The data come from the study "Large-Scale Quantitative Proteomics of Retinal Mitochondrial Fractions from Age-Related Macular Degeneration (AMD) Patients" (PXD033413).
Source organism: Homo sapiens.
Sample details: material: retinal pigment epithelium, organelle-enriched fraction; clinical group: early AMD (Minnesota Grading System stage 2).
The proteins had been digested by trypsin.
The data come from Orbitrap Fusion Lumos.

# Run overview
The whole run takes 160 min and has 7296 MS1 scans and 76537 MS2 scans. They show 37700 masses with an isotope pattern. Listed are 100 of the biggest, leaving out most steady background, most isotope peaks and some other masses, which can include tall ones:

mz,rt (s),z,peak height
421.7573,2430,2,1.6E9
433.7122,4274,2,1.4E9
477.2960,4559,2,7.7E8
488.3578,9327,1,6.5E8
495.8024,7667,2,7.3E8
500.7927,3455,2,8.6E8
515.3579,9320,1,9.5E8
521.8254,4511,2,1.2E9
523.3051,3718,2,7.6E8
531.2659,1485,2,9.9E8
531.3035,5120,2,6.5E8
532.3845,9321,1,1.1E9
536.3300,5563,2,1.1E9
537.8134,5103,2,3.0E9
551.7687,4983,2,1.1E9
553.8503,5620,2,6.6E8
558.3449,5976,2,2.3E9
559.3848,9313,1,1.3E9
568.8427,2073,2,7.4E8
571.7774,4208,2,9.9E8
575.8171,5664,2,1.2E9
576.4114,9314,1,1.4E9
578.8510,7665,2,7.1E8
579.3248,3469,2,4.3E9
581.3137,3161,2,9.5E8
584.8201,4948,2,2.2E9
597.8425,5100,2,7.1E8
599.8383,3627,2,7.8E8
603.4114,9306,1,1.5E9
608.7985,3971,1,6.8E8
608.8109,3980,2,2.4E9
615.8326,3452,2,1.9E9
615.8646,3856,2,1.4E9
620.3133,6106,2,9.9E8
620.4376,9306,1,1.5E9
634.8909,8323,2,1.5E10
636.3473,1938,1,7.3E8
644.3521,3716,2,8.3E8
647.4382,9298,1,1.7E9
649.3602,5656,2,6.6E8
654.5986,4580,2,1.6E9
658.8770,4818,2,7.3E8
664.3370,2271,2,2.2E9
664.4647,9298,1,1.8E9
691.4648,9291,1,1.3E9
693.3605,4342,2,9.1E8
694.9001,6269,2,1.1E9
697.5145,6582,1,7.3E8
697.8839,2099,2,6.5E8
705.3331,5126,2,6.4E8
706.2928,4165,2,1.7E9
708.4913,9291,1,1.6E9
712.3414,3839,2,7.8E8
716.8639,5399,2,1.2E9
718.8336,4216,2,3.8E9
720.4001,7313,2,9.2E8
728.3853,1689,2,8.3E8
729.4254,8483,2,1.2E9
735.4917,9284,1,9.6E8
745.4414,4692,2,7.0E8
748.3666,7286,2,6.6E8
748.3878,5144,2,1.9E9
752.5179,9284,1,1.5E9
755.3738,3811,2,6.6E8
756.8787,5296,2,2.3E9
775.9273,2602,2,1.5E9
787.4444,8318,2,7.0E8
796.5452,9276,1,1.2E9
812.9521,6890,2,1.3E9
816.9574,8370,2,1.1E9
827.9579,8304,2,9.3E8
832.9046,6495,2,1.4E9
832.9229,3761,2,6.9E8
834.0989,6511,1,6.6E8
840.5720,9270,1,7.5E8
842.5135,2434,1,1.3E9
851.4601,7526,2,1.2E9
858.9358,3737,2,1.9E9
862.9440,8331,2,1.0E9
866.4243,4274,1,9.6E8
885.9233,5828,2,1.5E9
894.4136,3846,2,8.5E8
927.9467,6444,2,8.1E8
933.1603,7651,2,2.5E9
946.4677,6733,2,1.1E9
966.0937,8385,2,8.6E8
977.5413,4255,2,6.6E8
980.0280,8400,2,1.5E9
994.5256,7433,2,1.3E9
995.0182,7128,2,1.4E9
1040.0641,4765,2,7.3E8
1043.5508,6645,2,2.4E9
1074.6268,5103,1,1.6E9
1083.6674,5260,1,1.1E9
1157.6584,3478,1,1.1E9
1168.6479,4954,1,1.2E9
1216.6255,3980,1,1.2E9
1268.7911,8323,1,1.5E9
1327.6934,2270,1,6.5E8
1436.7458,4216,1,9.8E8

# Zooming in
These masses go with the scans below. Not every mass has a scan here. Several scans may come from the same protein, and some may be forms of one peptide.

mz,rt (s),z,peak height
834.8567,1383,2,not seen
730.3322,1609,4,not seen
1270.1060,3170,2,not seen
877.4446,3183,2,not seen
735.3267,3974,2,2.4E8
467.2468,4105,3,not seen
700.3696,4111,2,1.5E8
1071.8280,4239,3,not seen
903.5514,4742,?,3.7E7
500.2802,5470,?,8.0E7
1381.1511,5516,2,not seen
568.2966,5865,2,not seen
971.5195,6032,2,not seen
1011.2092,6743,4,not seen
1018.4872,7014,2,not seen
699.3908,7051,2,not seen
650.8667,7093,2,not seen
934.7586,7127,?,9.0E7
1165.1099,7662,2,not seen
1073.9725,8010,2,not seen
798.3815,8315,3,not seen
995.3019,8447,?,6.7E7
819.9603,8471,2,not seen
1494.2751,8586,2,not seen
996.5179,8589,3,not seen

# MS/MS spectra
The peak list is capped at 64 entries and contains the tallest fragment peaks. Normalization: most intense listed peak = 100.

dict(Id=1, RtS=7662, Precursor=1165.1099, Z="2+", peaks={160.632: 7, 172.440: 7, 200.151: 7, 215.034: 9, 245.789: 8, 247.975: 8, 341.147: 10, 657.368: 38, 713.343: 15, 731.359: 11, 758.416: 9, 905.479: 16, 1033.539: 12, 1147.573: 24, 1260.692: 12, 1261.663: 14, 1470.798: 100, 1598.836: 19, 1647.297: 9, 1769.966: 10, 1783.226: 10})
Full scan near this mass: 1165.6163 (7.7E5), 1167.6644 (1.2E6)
Putative peptide: TAADTTGLQPILNQFTPANISR (prob. 0.90)
Ion assignments: y6 657.368, y7 758.416, y8 905.479, y9 1033.539, y10 1147.573, y11 1260.692, y13 1470.798, y14 1598.836, b8 731.359, b4-H2O 341.147, b8-H2O 713.343

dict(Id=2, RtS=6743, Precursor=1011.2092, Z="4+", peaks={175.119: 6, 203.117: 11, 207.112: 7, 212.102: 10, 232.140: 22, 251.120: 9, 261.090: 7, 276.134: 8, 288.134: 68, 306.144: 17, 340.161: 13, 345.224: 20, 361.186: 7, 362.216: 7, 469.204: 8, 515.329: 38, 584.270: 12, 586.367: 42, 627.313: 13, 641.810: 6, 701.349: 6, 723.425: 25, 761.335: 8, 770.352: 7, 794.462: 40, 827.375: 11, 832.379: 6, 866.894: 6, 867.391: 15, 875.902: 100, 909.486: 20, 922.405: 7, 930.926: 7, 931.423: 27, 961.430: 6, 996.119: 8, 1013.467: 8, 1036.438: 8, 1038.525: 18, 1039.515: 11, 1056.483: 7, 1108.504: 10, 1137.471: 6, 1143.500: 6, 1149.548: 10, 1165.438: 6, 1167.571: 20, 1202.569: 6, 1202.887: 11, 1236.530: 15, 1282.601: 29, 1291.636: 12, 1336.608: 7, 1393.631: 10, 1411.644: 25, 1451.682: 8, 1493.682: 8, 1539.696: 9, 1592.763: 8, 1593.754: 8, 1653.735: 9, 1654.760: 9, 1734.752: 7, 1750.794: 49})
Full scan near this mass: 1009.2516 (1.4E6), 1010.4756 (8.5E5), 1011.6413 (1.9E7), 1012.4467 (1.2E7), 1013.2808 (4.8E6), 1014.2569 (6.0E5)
Putative peptide: ASFMGSTFNISLNKEEMEFQPNQEDEEDAHAGIIGR (prob. 0.99)
Ion assignments: y1 175.119, y2 232.140, y3 345.224, y5 515.329, y6 586.367, y7 723.425, y7++ 362.216, y8 794.462, y9 909.486, y10 1038.525, y11 1167.571, y12 1282.601, y12++ 641.810, y13 1411.644, y14 1539.696, y14++ 770.352, y15 1653.735, y15++ 827.375, y16 1750.794, y16++ 875.902, y16+++ 584.270, y18++ 1013.467, y23++ 1336.608, y26++ 1493.682, y26+++ 996.119, b3 306.144, b10 1056.483, y16-H2O++ 866.894, y16-NH3++ 867.391, y17-H2O++ 930.926, y17-NH3++ 931.423, b3-H2O 288.134, internal PN 212.102, internal EM 261.090, internal FQ 276.134, internal QPN 340.161, internal PNQE 469.204

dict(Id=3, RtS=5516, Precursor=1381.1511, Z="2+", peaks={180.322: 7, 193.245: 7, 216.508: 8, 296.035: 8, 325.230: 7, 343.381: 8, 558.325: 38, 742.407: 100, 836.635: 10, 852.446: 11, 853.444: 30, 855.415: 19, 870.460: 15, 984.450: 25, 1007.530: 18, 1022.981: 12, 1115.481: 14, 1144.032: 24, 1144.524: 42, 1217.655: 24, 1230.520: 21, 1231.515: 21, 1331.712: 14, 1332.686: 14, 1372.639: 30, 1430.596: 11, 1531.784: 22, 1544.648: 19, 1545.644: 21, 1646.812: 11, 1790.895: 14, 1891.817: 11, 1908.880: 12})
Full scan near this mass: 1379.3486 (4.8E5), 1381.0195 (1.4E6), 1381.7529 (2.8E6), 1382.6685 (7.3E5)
Putative peptide: FIVDGWHEMDAENPLHQPSPSLNK (prob. 0.90)
Ion assignments: y5 558.325, y7 742.407, y8 870.460, y9 1007.530, y11 1217.655, y12 1331.712, y14 1531.784, y15 1646.812, y20++ 1144.032, b7 855.415, b8 984.450, b9 1115.481, b10 1230.520, b12 1430.596, b13 1544.648, b16 1891.817, y8-H2O 852.446, y8-NH3 853.444, precursor-NH3++ 1372.639, y20++ isotope 1144.524, b10 isotope 1231.515, b13 isotope 1545.644

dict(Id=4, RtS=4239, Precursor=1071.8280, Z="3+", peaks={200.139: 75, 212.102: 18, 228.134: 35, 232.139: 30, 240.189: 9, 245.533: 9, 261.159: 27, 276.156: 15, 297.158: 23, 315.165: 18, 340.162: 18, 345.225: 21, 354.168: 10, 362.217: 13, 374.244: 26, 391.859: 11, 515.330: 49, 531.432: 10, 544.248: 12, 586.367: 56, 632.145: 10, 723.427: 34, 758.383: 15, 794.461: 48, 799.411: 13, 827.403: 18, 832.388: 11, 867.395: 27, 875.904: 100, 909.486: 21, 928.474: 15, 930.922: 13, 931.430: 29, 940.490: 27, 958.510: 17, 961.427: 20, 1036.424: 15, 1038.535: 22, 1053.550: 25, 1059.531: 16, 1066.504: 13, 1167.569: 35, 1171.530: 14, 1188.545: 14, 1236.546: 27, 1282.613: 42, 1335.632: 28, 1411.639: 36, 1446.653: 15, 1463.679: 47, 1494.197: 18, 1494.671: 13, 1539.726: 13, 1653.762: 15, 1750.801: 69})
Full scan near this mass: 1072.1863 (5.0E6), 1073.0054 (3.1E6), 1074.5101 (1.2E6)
Relative to scan 2, this peptide measures about 828.35 Da lighter. The peaks in common include that scan's y10, y11, y12, y13, y14, y15, y16 and y16++. Shifted by that mass: that scan's b10 to 228.134 (b2 here).
Putative peptide: NISLNKEEMEFQPNQEDEEDAHAGIIGR (prob. 0.99)
Ion assignments: y2 232.139, y3 345.225, y5 515.330, y6 586.367, y7 723.427, y7++ 362.217, y8 794.461, y9 909.486, y10 1038.535, y11 1167.569, y12 1282.613, y13 1411.639, y14 1539.726, y15 1653.762, y16 1750.801, y16++ 875.904, b2 228.134, b3 315.165, b8 928.474, b9 1059.531, b10 1188.545, b11 1335.632, b12 1463.679, y16-NH3++ 867.395, y17-H2O++ 930.922, y17-NH3++ 931.430, b3-H2O 297.158, b10-NH3 1171.530, b12-NH3 1446.653, a2 200.139, internal PN 212.102, internal QPN 340.162

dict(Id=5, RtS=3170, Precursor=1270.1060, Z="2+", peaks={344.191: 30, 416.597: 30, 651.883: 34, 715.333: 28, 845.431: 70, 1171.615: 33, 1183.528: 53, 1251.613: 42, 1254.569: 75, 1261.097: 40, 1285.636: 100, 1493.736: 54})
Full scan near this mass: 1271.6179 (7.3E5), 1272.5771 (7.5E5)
Putative peptide: ASMQLEETGVHAPGASQPSALDQSK (prob. 0.60)
Ion assignments: y8 845.431, y13 1285.636, y15 1493.736, b11 1183.528, b12 1254.569, y3-H2O 344.191, precursor-H2O++ 1261.097

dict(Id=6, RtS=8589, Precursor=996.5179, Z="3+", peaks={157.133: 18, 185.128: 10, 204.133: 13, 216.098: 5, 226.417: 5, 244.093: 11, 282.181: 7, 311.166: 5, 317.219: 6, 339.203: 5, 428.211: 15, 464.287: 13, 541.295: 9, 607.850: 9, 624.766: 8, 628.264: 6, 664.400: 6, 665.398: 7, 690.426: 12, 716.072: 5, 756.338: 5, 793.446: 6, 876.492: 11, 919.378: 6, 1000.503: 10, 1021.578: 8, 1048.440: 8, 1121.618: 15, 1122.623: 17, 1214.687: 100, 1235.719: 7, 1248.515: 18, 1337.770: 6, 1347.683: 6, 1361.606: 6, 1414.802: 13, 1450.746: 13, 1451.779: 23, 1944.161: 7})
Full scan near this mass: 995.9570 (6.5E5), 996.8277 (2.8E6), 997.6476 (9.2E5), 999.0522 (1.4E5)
Putative peptide: AQNQGEGAYEAELIVSIPLQADFIGVVR (prob. 0.90)
Ion assignments: y6 690.426, y8 876.492, y11 1214.687, y11++ 607.850, y12++ 664.400, y13 1414.802, b6 628.264, b8 756.338, b9 919.378, b10 1048.440, b12 1248.515, b13 1361.606, internal GEG 244.093, internal PLQ 339.203
Another precursor seems to contribute: AIENIDTLTNLESLFLGK (2+, m/z 996.04): b2 185.128, y2 204.133, y3 317.219, b4 428.211, y4 464.287, b5 541.295, y7 793.446, y10 1121.618

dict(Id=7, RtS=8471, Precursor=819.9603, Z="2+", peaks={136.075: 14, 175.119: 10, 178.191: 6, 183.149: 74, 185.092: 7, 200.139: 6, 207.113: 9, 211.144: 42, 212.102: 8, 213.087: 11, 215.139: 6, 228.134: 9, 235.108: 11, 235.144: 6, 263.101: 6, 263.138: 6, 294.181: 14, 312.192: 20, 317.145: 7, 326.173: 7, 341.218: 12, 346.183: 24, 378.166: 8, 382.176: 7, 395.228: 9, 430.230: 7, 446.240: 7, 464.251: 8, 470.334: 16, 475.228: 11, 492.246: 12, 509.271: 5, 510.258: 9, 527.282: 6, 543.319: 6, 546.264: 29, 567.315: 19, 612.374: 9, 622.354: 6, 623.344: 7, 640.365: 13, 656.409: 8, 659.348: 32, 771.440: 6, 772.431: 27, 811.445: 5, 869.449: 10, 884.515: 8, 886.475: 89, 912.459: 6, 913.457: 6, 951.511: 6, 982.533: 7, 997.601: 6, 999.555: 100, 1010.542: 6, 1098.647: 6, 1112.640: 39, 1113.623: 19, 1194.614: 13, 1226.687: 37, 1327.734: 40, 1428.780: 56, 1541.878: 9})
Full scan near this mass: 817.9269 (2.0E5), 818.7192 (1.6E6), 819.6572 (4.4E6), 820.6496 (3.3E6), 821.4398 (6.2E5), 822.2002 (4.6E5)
Putative peptide: PLTTNLINLLAENGR (prob. 0.99)
Ion assignments: y1 175.119, y3 346.183, y4 475.228, y5 546.264, y6 659.348, y7 772.431, y8 886.475, y9 999.555, y10 1112.640, y11 1226.687, y12 1327.734, y13 1428.780, y14 1541.878, y14++ 771.440, b2 211.144, b3 312.192, b5 527.282, b6 640.365, y8-NH3 869.449, y9-NH3 982.533, b3-H2O 294.181, b4-H2O 395.228, b5-H2O 509.271, b5-NH3 510.258, b6-H2O 622.354, b6-NH3 623.344, a2 183.149, a6 612.374, precursor-NH3++ 811.445, internal NL-CO 200.139, internal LT 215.139, internal NL 228.134, internal TTN 317.145, internal NLI 341.218, internal LTTN 430.230

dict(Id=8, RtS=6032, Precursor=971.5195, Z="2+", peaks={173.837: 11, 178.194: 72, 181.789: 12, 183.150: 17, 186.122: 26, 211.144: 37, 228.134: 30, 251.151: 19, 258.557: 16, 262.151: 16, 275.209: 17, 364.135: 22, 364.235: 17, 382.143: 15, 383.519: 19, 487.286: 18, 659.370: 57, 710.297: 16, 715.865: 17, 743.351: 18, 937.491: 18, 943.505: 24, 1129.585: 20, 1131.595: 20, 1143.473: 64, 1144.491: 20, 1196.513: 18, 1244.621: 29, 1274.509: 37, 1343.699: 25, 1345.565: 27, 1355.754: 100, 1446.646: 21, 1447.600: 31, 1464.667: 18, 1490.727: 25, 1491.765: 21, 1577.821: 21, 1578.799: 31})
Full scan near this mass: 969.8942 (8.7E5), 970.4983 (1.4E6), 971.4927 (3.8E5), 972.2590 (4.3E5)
Putative peptide: LLHSFVDSVGVMSPPLSR via the M+1 peak (prob. 0.90)
Ion assignments: y2 262.151, y9 943.505, y12 1244.621, y13 1343.699, b3 364.235

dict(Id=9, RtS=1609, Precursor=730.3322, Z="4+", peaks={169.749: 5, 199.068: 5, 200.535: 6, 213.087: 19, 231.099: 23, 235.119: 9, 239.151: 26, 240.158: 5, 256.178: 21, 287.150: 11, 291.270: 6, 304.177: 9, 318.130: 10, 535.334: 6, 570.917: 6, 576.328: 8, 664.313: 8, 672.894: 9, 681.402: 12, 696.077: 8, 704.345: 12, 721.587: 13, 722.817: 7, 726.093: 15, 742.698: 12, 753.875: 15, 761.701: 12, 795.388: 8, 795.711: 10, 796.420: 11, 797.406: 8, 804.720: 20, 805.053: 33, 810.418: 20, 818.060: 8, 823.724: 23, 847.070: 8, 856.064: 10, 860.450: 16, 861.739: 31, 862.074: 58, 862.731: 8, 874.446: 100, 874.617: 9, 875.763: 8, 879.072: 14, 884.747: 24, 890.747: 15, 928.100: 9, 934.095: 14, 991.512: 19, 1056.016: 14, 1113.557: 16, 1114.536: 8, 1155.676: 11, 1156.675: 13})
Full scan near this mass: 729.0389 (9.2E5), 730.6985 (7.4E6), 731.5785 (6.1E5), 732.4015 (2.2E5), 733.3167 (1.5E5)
Putative peptide: VRPPQEEQEREQLQPHEN[Deamidated]GEGNSET (prob. 0.80) / VRPPQEEQEREQLQPHENGEGN[Deamidated]SET (prob. 0.15)
Too few site-determining ions to place the modification firmly.
Ion assignments, taking the likeliest candidate: b2 256.178, b12++ 753.875, b13++ 810.418, b14++ 874.446, b16++ 991.512, b17++ 1056.016, b17+++ 704.345, b18++ 1113.557, b18+++ 742.698, b19+++ 761.701, b20+++ 804.720, b21+++ 823.724, b22+++ 861.739, b23+++ 890.747, y2-H2O 231.099, y3-H2O 318.130, b2-NH3 239.151, precursor-NH3++++ 726.093, internal PH 235.119, b20+++ isotope 805.053, b22+++ isotope 862.074

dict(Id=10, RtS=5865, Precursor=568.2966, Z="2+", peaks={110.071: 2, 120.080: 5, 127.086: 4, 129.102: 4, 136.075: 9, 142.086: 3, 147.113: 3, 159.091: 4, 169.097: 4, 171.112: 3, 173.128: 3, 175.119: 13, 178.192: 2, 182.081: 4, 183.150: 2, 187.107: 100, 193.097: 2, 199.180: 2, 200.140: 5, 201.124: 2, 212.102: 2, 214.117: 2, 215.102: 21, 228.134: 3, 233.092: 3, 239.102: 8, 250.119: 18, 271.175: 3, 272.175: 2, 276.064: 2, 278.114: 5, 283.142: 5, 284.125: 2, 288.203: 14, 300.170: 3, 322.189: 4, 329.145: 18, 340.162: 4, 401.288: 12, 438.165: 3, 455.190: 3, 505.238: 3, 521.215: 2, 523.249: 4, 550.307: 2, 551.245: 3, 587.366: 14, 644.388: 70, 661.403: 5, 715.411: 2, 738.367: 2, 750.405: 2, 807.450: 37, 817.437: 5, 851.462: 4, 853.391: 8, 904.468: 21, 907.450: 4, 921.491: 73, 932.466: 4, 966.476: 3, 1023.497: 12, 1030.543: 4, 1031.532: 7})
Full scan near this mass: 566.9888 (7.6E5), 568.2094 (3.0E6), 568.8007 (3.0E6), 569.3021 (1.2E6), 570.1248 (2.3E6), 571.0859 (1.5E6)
Putative peptide: DVNYGWIIR (prob. 0.99)
Ion assignments: y1 175.119, y2 288.203, y3 401.288, y4 587.366, y5 644.388, y6 807.450, y7 921.491, b2 215.102, b3 329.145, y2-NH3 271.175, y7-NH3 904.468, a2 187.107, internal VN 214.117, internal NY-CO 250.119, internal WI-CO 272.175, internal NY 278.114, internal WI 300.170, internal NYGW 521.215, imm. Y 136.075, imm. W 159.091

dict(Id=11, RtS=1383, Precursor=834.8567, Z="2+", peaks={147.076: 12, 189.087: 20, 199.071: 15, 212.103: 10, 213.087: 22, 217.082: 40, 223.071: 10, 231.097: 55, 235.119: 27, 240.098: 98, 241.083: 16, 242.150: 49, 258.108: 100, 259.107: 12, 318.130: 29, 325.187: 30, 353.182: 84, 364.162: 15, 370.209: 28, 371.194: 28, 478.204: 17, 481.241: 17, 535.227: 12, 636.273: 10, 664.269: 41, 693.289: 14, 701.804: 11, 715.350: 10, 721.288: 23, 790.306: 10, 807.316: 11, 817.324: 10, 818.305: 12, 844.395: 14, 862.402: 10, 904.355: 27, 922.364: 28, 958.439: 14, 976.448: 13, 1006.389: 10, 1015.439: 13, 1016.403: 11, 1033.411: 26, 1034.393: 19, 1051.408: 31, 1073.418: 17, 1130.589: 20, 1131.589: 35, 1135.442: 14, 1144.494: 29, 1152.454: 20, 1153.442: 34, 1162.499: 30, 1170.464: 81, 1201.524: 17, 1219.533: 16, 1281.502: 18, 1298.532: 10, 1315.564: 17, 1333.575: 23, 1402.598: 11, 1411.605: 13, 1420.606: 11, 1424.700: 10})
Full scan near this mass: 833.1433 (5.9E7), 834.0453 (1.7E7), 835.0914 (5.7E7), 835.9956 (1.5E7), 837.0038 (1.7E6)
Putative peptide: EQLQPHENGEGNSET (prob. 0.99)
Ion assignments: y8 807.316, y10 1073.418, y11 1170.464, y12 1298.532, y13 1411.605, b2 258.108, b3 371.194, b7 862.402, b8 976.448, b11 1219.533, b12 1333.575, b13 1420.606, y2-H2O 231.097, y3-H2O 318.130, y11-H2O 1152.454, y11-NH3 1153.442, y12-NH3 1281.502, b2-H2O 240.098, b2-NH3 241.083, b3-H2O 353.182, b4-H2O 481.241, b6-H2O 715.350, b7-H2O 844.395, b8-H2O 958.439, b10-H2O 1144.494, b11-H2O 1201.524, b12-H2O 1315.564, b13-H2O 1402.598, b13-H2O++ 701.804, internal SE-CO 189.087, internal SE-H2O 199.071, internal SE 217.082, internal PH 235.119, internal QL 242.150, internal PHE 364.162, internal QLQ 370.209, internal PHEN 478.204, internal PHENG 535.227, internal PHENGE 664.269

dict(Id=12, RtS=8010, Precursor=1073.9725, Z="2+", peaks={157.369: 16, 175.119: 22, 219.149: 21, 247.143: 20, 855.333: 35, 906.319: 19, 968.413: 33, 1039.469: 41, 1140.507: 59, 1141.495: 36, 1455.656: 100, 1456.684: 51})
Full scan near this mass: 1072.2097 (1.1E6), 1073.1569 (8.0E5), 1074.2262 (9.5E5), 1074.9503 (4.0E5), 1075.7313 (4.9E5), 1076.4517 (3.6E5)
Putative peptide: VFAGSDDPFATALSMSEMDR (prob. 0.90)
Ion assignments: y1 175.119, y7 855.333, y8 968.413, y9 1039.469, y10 1140.507, y13 1455.656, b2 247.143, a2 219.149

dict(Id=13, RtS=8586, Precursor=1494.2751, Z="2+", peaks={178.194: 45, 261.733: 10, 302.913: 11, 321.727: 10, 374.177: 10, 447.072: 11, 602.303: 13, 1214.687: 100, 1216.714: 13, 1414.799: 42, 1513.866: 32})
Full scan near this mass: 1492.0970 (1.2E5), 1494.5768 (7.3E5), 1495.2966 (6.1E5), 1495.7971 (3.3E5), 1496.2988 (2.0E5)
Putative peptide: AQNQGEGAYEAELIVSIPLQADFIGVVR (prob. 0.60)
Ion assignments: y11 1214.687, y13 1414.799, y14 1513.866

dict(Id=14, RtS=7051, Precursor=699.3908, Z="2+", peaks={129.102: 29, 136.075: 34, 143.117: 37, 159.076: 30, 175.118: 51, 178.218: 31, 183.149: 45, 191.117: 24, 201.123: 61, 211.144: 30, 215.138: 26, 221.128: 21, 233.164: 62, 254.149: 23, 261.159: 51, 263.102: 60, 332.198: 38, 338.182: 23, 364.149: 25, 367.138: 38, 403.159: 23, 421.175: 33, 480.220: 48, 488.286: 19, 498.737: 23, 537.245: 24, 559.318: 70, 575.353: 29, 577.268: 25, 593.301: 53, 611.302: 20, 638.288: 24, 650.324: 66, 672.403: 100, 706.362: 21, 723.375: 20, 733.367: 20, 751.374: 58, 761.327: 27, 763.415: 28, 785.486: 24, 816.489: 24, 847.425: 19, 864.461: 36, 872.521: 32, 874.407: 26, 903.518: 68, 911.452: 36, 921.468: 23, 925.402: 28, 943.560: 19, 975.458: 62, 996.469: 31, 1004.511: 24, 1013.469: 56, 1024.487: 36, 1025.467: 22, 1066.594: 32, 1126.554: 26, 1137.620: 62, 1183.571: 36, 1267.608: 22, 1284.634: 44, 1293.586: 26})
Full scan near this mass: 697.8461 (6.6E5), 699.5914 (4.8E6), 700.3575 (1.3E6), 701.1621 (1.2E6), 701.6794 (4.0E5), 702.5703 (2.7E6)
Putative peptide: LFAYSQLTSLVR (prob. 0.99)
Ion assignments: y1 175.118, y5 575.353, y7 816.489, y8 903.518, y9 1066.594, y10 1137.620, b2 261.159, b3 332.198, a2 233.164, imm. Y 136.075

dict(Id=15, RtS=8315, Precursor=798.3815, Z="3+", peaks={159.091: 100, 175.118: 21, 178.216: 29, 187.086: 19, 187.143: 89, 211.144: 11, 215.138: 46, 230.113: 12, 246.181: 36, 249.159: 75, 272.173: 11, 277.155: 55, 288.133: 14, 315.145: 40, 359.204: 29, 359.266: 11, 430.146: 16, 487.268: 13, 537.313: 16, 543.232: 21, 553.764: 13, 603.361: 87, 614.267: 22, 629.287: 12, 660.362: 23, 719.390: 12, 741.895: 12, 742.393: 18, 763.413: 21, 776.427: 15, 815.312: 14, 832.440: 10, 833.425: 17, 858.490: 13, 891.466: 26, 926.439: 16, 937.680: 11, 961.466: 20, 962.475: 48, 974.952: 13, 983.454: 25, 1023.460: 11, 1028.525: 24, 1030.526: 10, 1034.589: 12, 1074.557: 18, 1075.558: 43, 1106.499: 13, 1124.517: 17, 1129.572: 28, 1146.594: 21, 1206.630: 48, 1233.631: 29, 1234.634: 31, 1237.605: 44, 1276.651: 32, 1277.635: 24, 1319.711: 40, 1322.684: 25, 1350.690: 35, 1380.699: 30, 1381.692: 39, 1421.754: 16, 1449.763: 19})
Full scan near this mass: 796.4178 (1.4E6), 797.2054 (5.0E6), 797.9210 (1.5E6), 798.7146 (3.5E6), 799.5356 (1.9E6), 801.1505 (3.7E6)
Putative peptide: AGWLDSELNMFTHQYLQPSR (prob. 0.99)
Ion assignments: y1 175.118, y3 359.204, y4 487.268, y6 763.413, y7 891.466, y8 1028.525, y9 1129.572, y10 1276.651, y16++ 983.454, b3 315.145, y16-NH3++ 974.952, y18-NH3++ 1124.517, imm. W 159.091

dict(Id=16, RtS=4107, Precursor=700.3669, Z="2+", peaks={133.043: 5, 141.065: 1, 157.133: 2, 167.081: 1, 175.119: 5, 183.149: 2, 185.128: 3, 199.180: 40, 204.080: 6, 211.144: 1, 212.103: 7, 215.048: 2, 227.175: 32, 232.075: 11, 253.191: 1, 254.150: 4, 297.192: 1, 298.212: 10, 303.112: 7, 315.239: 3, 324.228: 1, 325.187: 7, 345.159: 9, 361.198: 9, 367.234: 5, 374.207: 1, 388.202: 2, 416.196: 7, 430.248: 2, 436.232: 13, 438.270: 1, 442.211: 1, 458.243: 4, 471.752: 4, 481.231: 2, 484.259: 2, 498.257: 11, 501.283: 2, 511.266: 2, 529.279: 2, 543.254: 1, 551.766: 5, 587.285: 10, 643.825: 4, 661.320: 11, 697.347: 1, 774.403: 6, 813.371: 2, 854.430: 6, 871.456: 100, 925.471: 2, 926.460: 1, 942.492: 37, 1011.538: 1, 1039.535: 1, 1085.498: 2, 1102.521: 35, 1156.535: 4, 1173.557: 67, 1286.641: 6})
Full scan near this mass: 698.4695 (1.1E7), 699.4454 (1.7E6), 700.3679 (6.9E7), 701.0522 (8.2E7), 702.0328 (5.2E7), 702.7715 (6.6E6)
Putative peptide: ILAC[Carbamidomethyl]APLYHWR (prob. 0.99)
Ion assignments: y1 175.119, y2 361.198, y3 498.257, y4 661.320, y5 774.403, y6 871.456, y6++ 436.232, y7 942.492, y7++ 471.752, y8 1102.521, y8++ 551.766, y9 1173.557, y9++ 587.285, y10 1286.641, y10++ 643.825, b2 227.175, b3 298.212, b4 458.243, b5 529.279, b9 1039.535, y3-NH3 481.231, y6-NH3 854.430, y7-NH3 925.471, y8-NH3 1085.498, y8-NH3++ 543.254, y9-NH3 1156.535, b5-H2O 511.266, a2 199.180, a4 430.248, a5 501.283, a9 1011.538, internal LA-CO 157.133, internal PL-CO 183.149, internal LA 185.128, internal AC[Carbamidomethyl]-CO 204.080, internal PL 211.144, internal AC[Carbamidomethyl] 232.075, internal AC[Carbamidomethyl]A 303.112, internal LAC[Carbamidomethyl] 345.159, internal PLY 374.207, internal LAC[Carbamidomethyl]A 416.196, internal C[Carbamidomethyl]APL 442.211, internal PLYHW 697.347, imm. C(cam) 133.043

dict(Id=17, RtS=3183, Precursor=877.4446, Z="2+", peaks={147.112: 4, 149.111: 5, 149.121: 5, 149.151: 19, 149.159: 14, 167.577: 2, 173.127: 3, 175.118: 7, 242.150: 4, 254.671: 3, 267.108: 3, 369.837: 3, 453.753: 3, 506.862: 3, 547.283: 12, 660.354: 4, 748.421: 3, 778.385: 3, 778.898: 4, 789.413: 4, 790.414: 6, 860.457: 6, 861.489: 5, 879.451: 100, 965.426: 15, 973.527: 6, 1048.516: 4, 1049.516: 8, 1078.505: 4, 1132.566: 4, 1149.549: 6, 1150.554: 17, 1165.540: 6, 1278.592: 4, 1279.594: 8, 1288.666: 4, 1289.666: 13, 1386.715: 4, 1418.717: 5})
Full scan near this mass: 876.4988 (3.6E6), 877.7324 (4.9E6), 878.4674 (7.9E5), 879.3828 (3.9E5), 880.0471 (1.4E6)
Putative peptide: no reliable match

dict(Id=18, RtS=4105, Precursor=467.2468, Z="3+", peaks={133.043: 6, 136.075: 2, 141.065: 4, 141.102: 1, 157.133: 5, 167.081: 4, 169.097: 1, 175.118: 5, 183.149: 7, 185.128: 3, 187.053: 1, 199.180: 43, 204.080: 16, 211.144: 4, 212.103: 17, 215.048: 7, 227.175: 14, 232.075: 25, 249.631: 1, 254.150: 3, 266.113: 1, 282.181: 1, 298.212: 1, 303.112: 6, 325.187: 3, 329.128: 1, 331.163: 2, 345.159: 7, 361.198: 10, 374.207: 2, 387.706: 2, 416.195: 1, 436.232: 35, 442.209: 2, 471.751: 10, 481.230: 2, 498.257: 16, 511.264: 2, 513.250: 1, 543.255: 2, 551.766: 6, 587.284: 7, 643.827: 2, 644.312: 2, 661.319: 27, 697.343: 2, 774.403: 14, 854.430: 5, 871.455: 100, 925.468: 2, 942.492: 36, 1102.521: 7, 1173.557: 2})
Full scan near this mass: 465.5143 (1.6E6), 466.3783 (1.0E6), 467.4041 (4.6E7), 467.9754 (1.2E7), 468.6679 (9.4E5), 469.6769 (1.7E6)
The same neutral mass as scan 16, at another charge and at about the same time. Shared peaks include that scan's y6++, y7, y7++, y8, y8++, y9, y9++ and y10++.
Putative peptide: ILAC[Carbamidomethyl]APLYHWR (prob. 0.99)
Ion assignments: y1 175.118, y2 361.198, y3 498.257, y3++ 249.631, y4 661.319, y4++ 331.163, y5 774.403, y5++ 387.706, y6 871.455, y6++ 436.232, y7 942.492, y7++ 471.751, y8 1102.521, y8++ 551.766, y9 1173.557, y9++ 587.284, y10++ 643.827, b2 227.175, b3 298.212, y3-NH3 481.230, y6-NH3 854.430, y7-NH3 925.468, y8-NH3++ 543.255, b5-H2O 511.264, a2 199.180, internal AP-CO 141.102, internal LA-CO 157.133, internal AP 169.097, internal PL-CO 183.149, internal LA 185.128, internal AC[Carbamidomethyl]-CO 204.080, internal PL 211.144, internal AC[Carbamidomethyl] 232.075, internal APL 282.181, internal AC[Carbamidomethyl]A 303.112, internal C[Carbamidomethyl]AP 329.128, internal LAC[Carbamidomethyl] 345.159, internal PLY 374.207, internal LAC[Carbamidomethyl]A 416.195, internal C[Carbamidomethyl]APL 442.209, internal PLYHW 697.343, imm. C(cam) 133.043, imm. Y 136.075

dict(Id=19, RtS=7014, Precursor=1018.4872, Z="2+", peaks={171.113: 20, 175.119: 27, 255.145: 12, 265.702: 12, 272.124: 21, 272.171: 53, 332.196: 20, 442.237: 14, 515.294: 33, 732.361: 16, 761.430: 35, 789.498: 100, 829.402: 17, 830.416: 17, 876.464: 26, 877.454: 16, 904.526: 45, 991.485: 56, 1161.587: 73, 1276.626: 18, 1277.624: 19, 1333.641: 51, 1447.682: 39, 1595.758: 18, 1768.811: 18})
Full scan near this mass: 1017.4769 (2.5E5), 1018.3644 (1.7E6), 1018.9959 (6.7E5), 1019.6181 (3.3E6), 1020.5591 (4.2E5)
Putative peptide: VAVGDFNGDGIDDFVSGVPR (prob. 0.99)
Ion assignments: y1 175.119, y2 272.171, y5 515.294, y7 761.430, y8 876.464, y9 991.485, y11 1161.587, y12 1276.626, y13 1333.641, y14 1447.682, b2 171.113, y2-NH3 255.145, internal VGD 272.124, y12 isotope 1277.624

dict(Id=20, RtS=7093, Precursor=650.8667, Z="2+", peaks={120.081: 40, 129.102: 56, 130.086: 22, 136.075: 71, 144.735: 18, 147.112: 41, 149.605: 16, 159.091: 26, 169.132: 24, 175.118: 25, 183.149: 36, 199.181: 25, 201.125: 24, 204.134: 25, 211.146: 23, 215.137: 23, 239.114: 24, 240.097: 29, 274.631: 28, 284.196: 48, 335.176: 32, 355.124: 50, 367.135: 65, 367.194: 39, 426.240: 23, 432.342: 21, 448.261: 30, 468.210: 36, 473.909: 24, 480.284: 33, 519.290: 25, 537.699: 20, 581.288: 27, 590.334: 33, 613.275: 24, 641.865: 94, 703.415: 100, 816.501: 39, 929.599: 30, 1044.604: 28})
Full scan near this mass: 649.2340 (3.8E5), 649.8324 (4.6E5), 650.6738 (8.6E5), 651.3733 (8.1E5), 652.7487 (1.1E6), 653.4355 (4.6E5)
Putative peptide: QQDLLIAALGMK (prob. 0.99)
Ion assignments: y1 147.112, y3 335.176, y4 448.261, y5 519.290, y6 590.334, y7 703.415, y8 816.501, y9 929.599, y10 1044.604, y1-H2O 129.102, y1-NH3 130.086, b2-H2O 239.114, b2-NH3 240.097, b3-NH3 355.124, b4-NH3 468.210, b5-NH3 581.288, precursor-H2O++ 641.865

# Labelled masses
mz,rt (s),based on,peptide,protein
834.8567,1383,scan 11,EQLQPHENGEGNSET,ITGAV
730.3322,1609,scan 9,VRPPQEEQEREQLQPHEN[Deamidated]GEGNSET (site uncertain),ITGAV
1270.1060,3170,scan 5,ASMQLEETGVHAPGASQPSALDQSK (uncertain),"ANKS1A, if the peptide is right"
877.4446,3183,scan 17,unknown,-
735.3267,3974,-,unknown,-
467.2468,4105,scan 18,ILAC[Carbamidomethyl]APLYHWR,ITGAV
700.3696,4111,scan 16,ILAC[Carbamidomethyl]APLYHWR,ITGAV
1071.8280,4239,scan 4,NISLNKEEMEFQPNQEDEEDAHAGIIGR,BEST1
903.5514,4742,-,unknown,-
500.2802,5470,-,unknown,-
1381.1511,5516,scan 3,FIVDGWHEMDAENPLHQPSPSLNK,HADH
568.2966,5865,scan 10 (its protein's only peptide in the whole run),DVNYGWIIR,MT-CYB (rests on one peptide)
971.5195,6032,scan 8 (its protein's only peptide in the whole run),LLHSFVDSVGVMSPPLSR via the M+1 peak,SREBF2 (rests on one peptide)
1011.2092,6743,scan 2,ASFMGSTFNISLNKEEMEFQPNQEDEEDAHAGIIGR,BEST1
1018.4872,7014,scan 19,VAVGDFNGDGIDDFVSGVPR,ITGAV
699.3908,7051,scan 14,LFAYSQLTSLVR,CHN1
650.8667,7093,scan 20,QQDLLIAALGMK,CHN1
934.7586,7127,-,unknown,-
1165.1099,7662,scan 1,TAADTTGLQPILNQFTPANISR,ITGAV
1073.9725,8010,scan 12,VFAGSDDPFATALSMSEMDR,TRAPPC12
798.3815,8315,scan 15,AGWLDSELNMFTHQYLQPSR,MFN2
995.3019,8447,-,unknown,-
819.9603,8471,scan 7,PLTTNLINLLAENGR,ATP5PO
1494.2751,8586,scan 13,AQNQGEGAYEAELIVSIPLQADFIGVVR (uncertain),"ITGAV, if the peptide is right"
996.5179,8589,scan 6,AQNQGEGAYEAELIVSIPLQADFIGVVR,ITGAV

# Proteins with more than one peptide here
- Scans 1, 6, 9, 11, 16, 18 and 19: 6 peptides of Integrin alpha-V (ITGAV, P06756). These scans cover residues 135-145, 256-275, 597-618, 661-688 and 1024-1048 of its 1048 residues. Scan 13 may belong here too.
- Scans 2 and 4: 2 peptides of Bestrophin-1 (BEST1, O76090). These scans cover residues 357-392 of its 585 residues.
- Scans 14 and 20: 2 peptides of Isoform Alpha-1 of N-chimaerin (CHN1, P15882-2). These scans cover residues 26-37 and 53-64 of its 334 residues.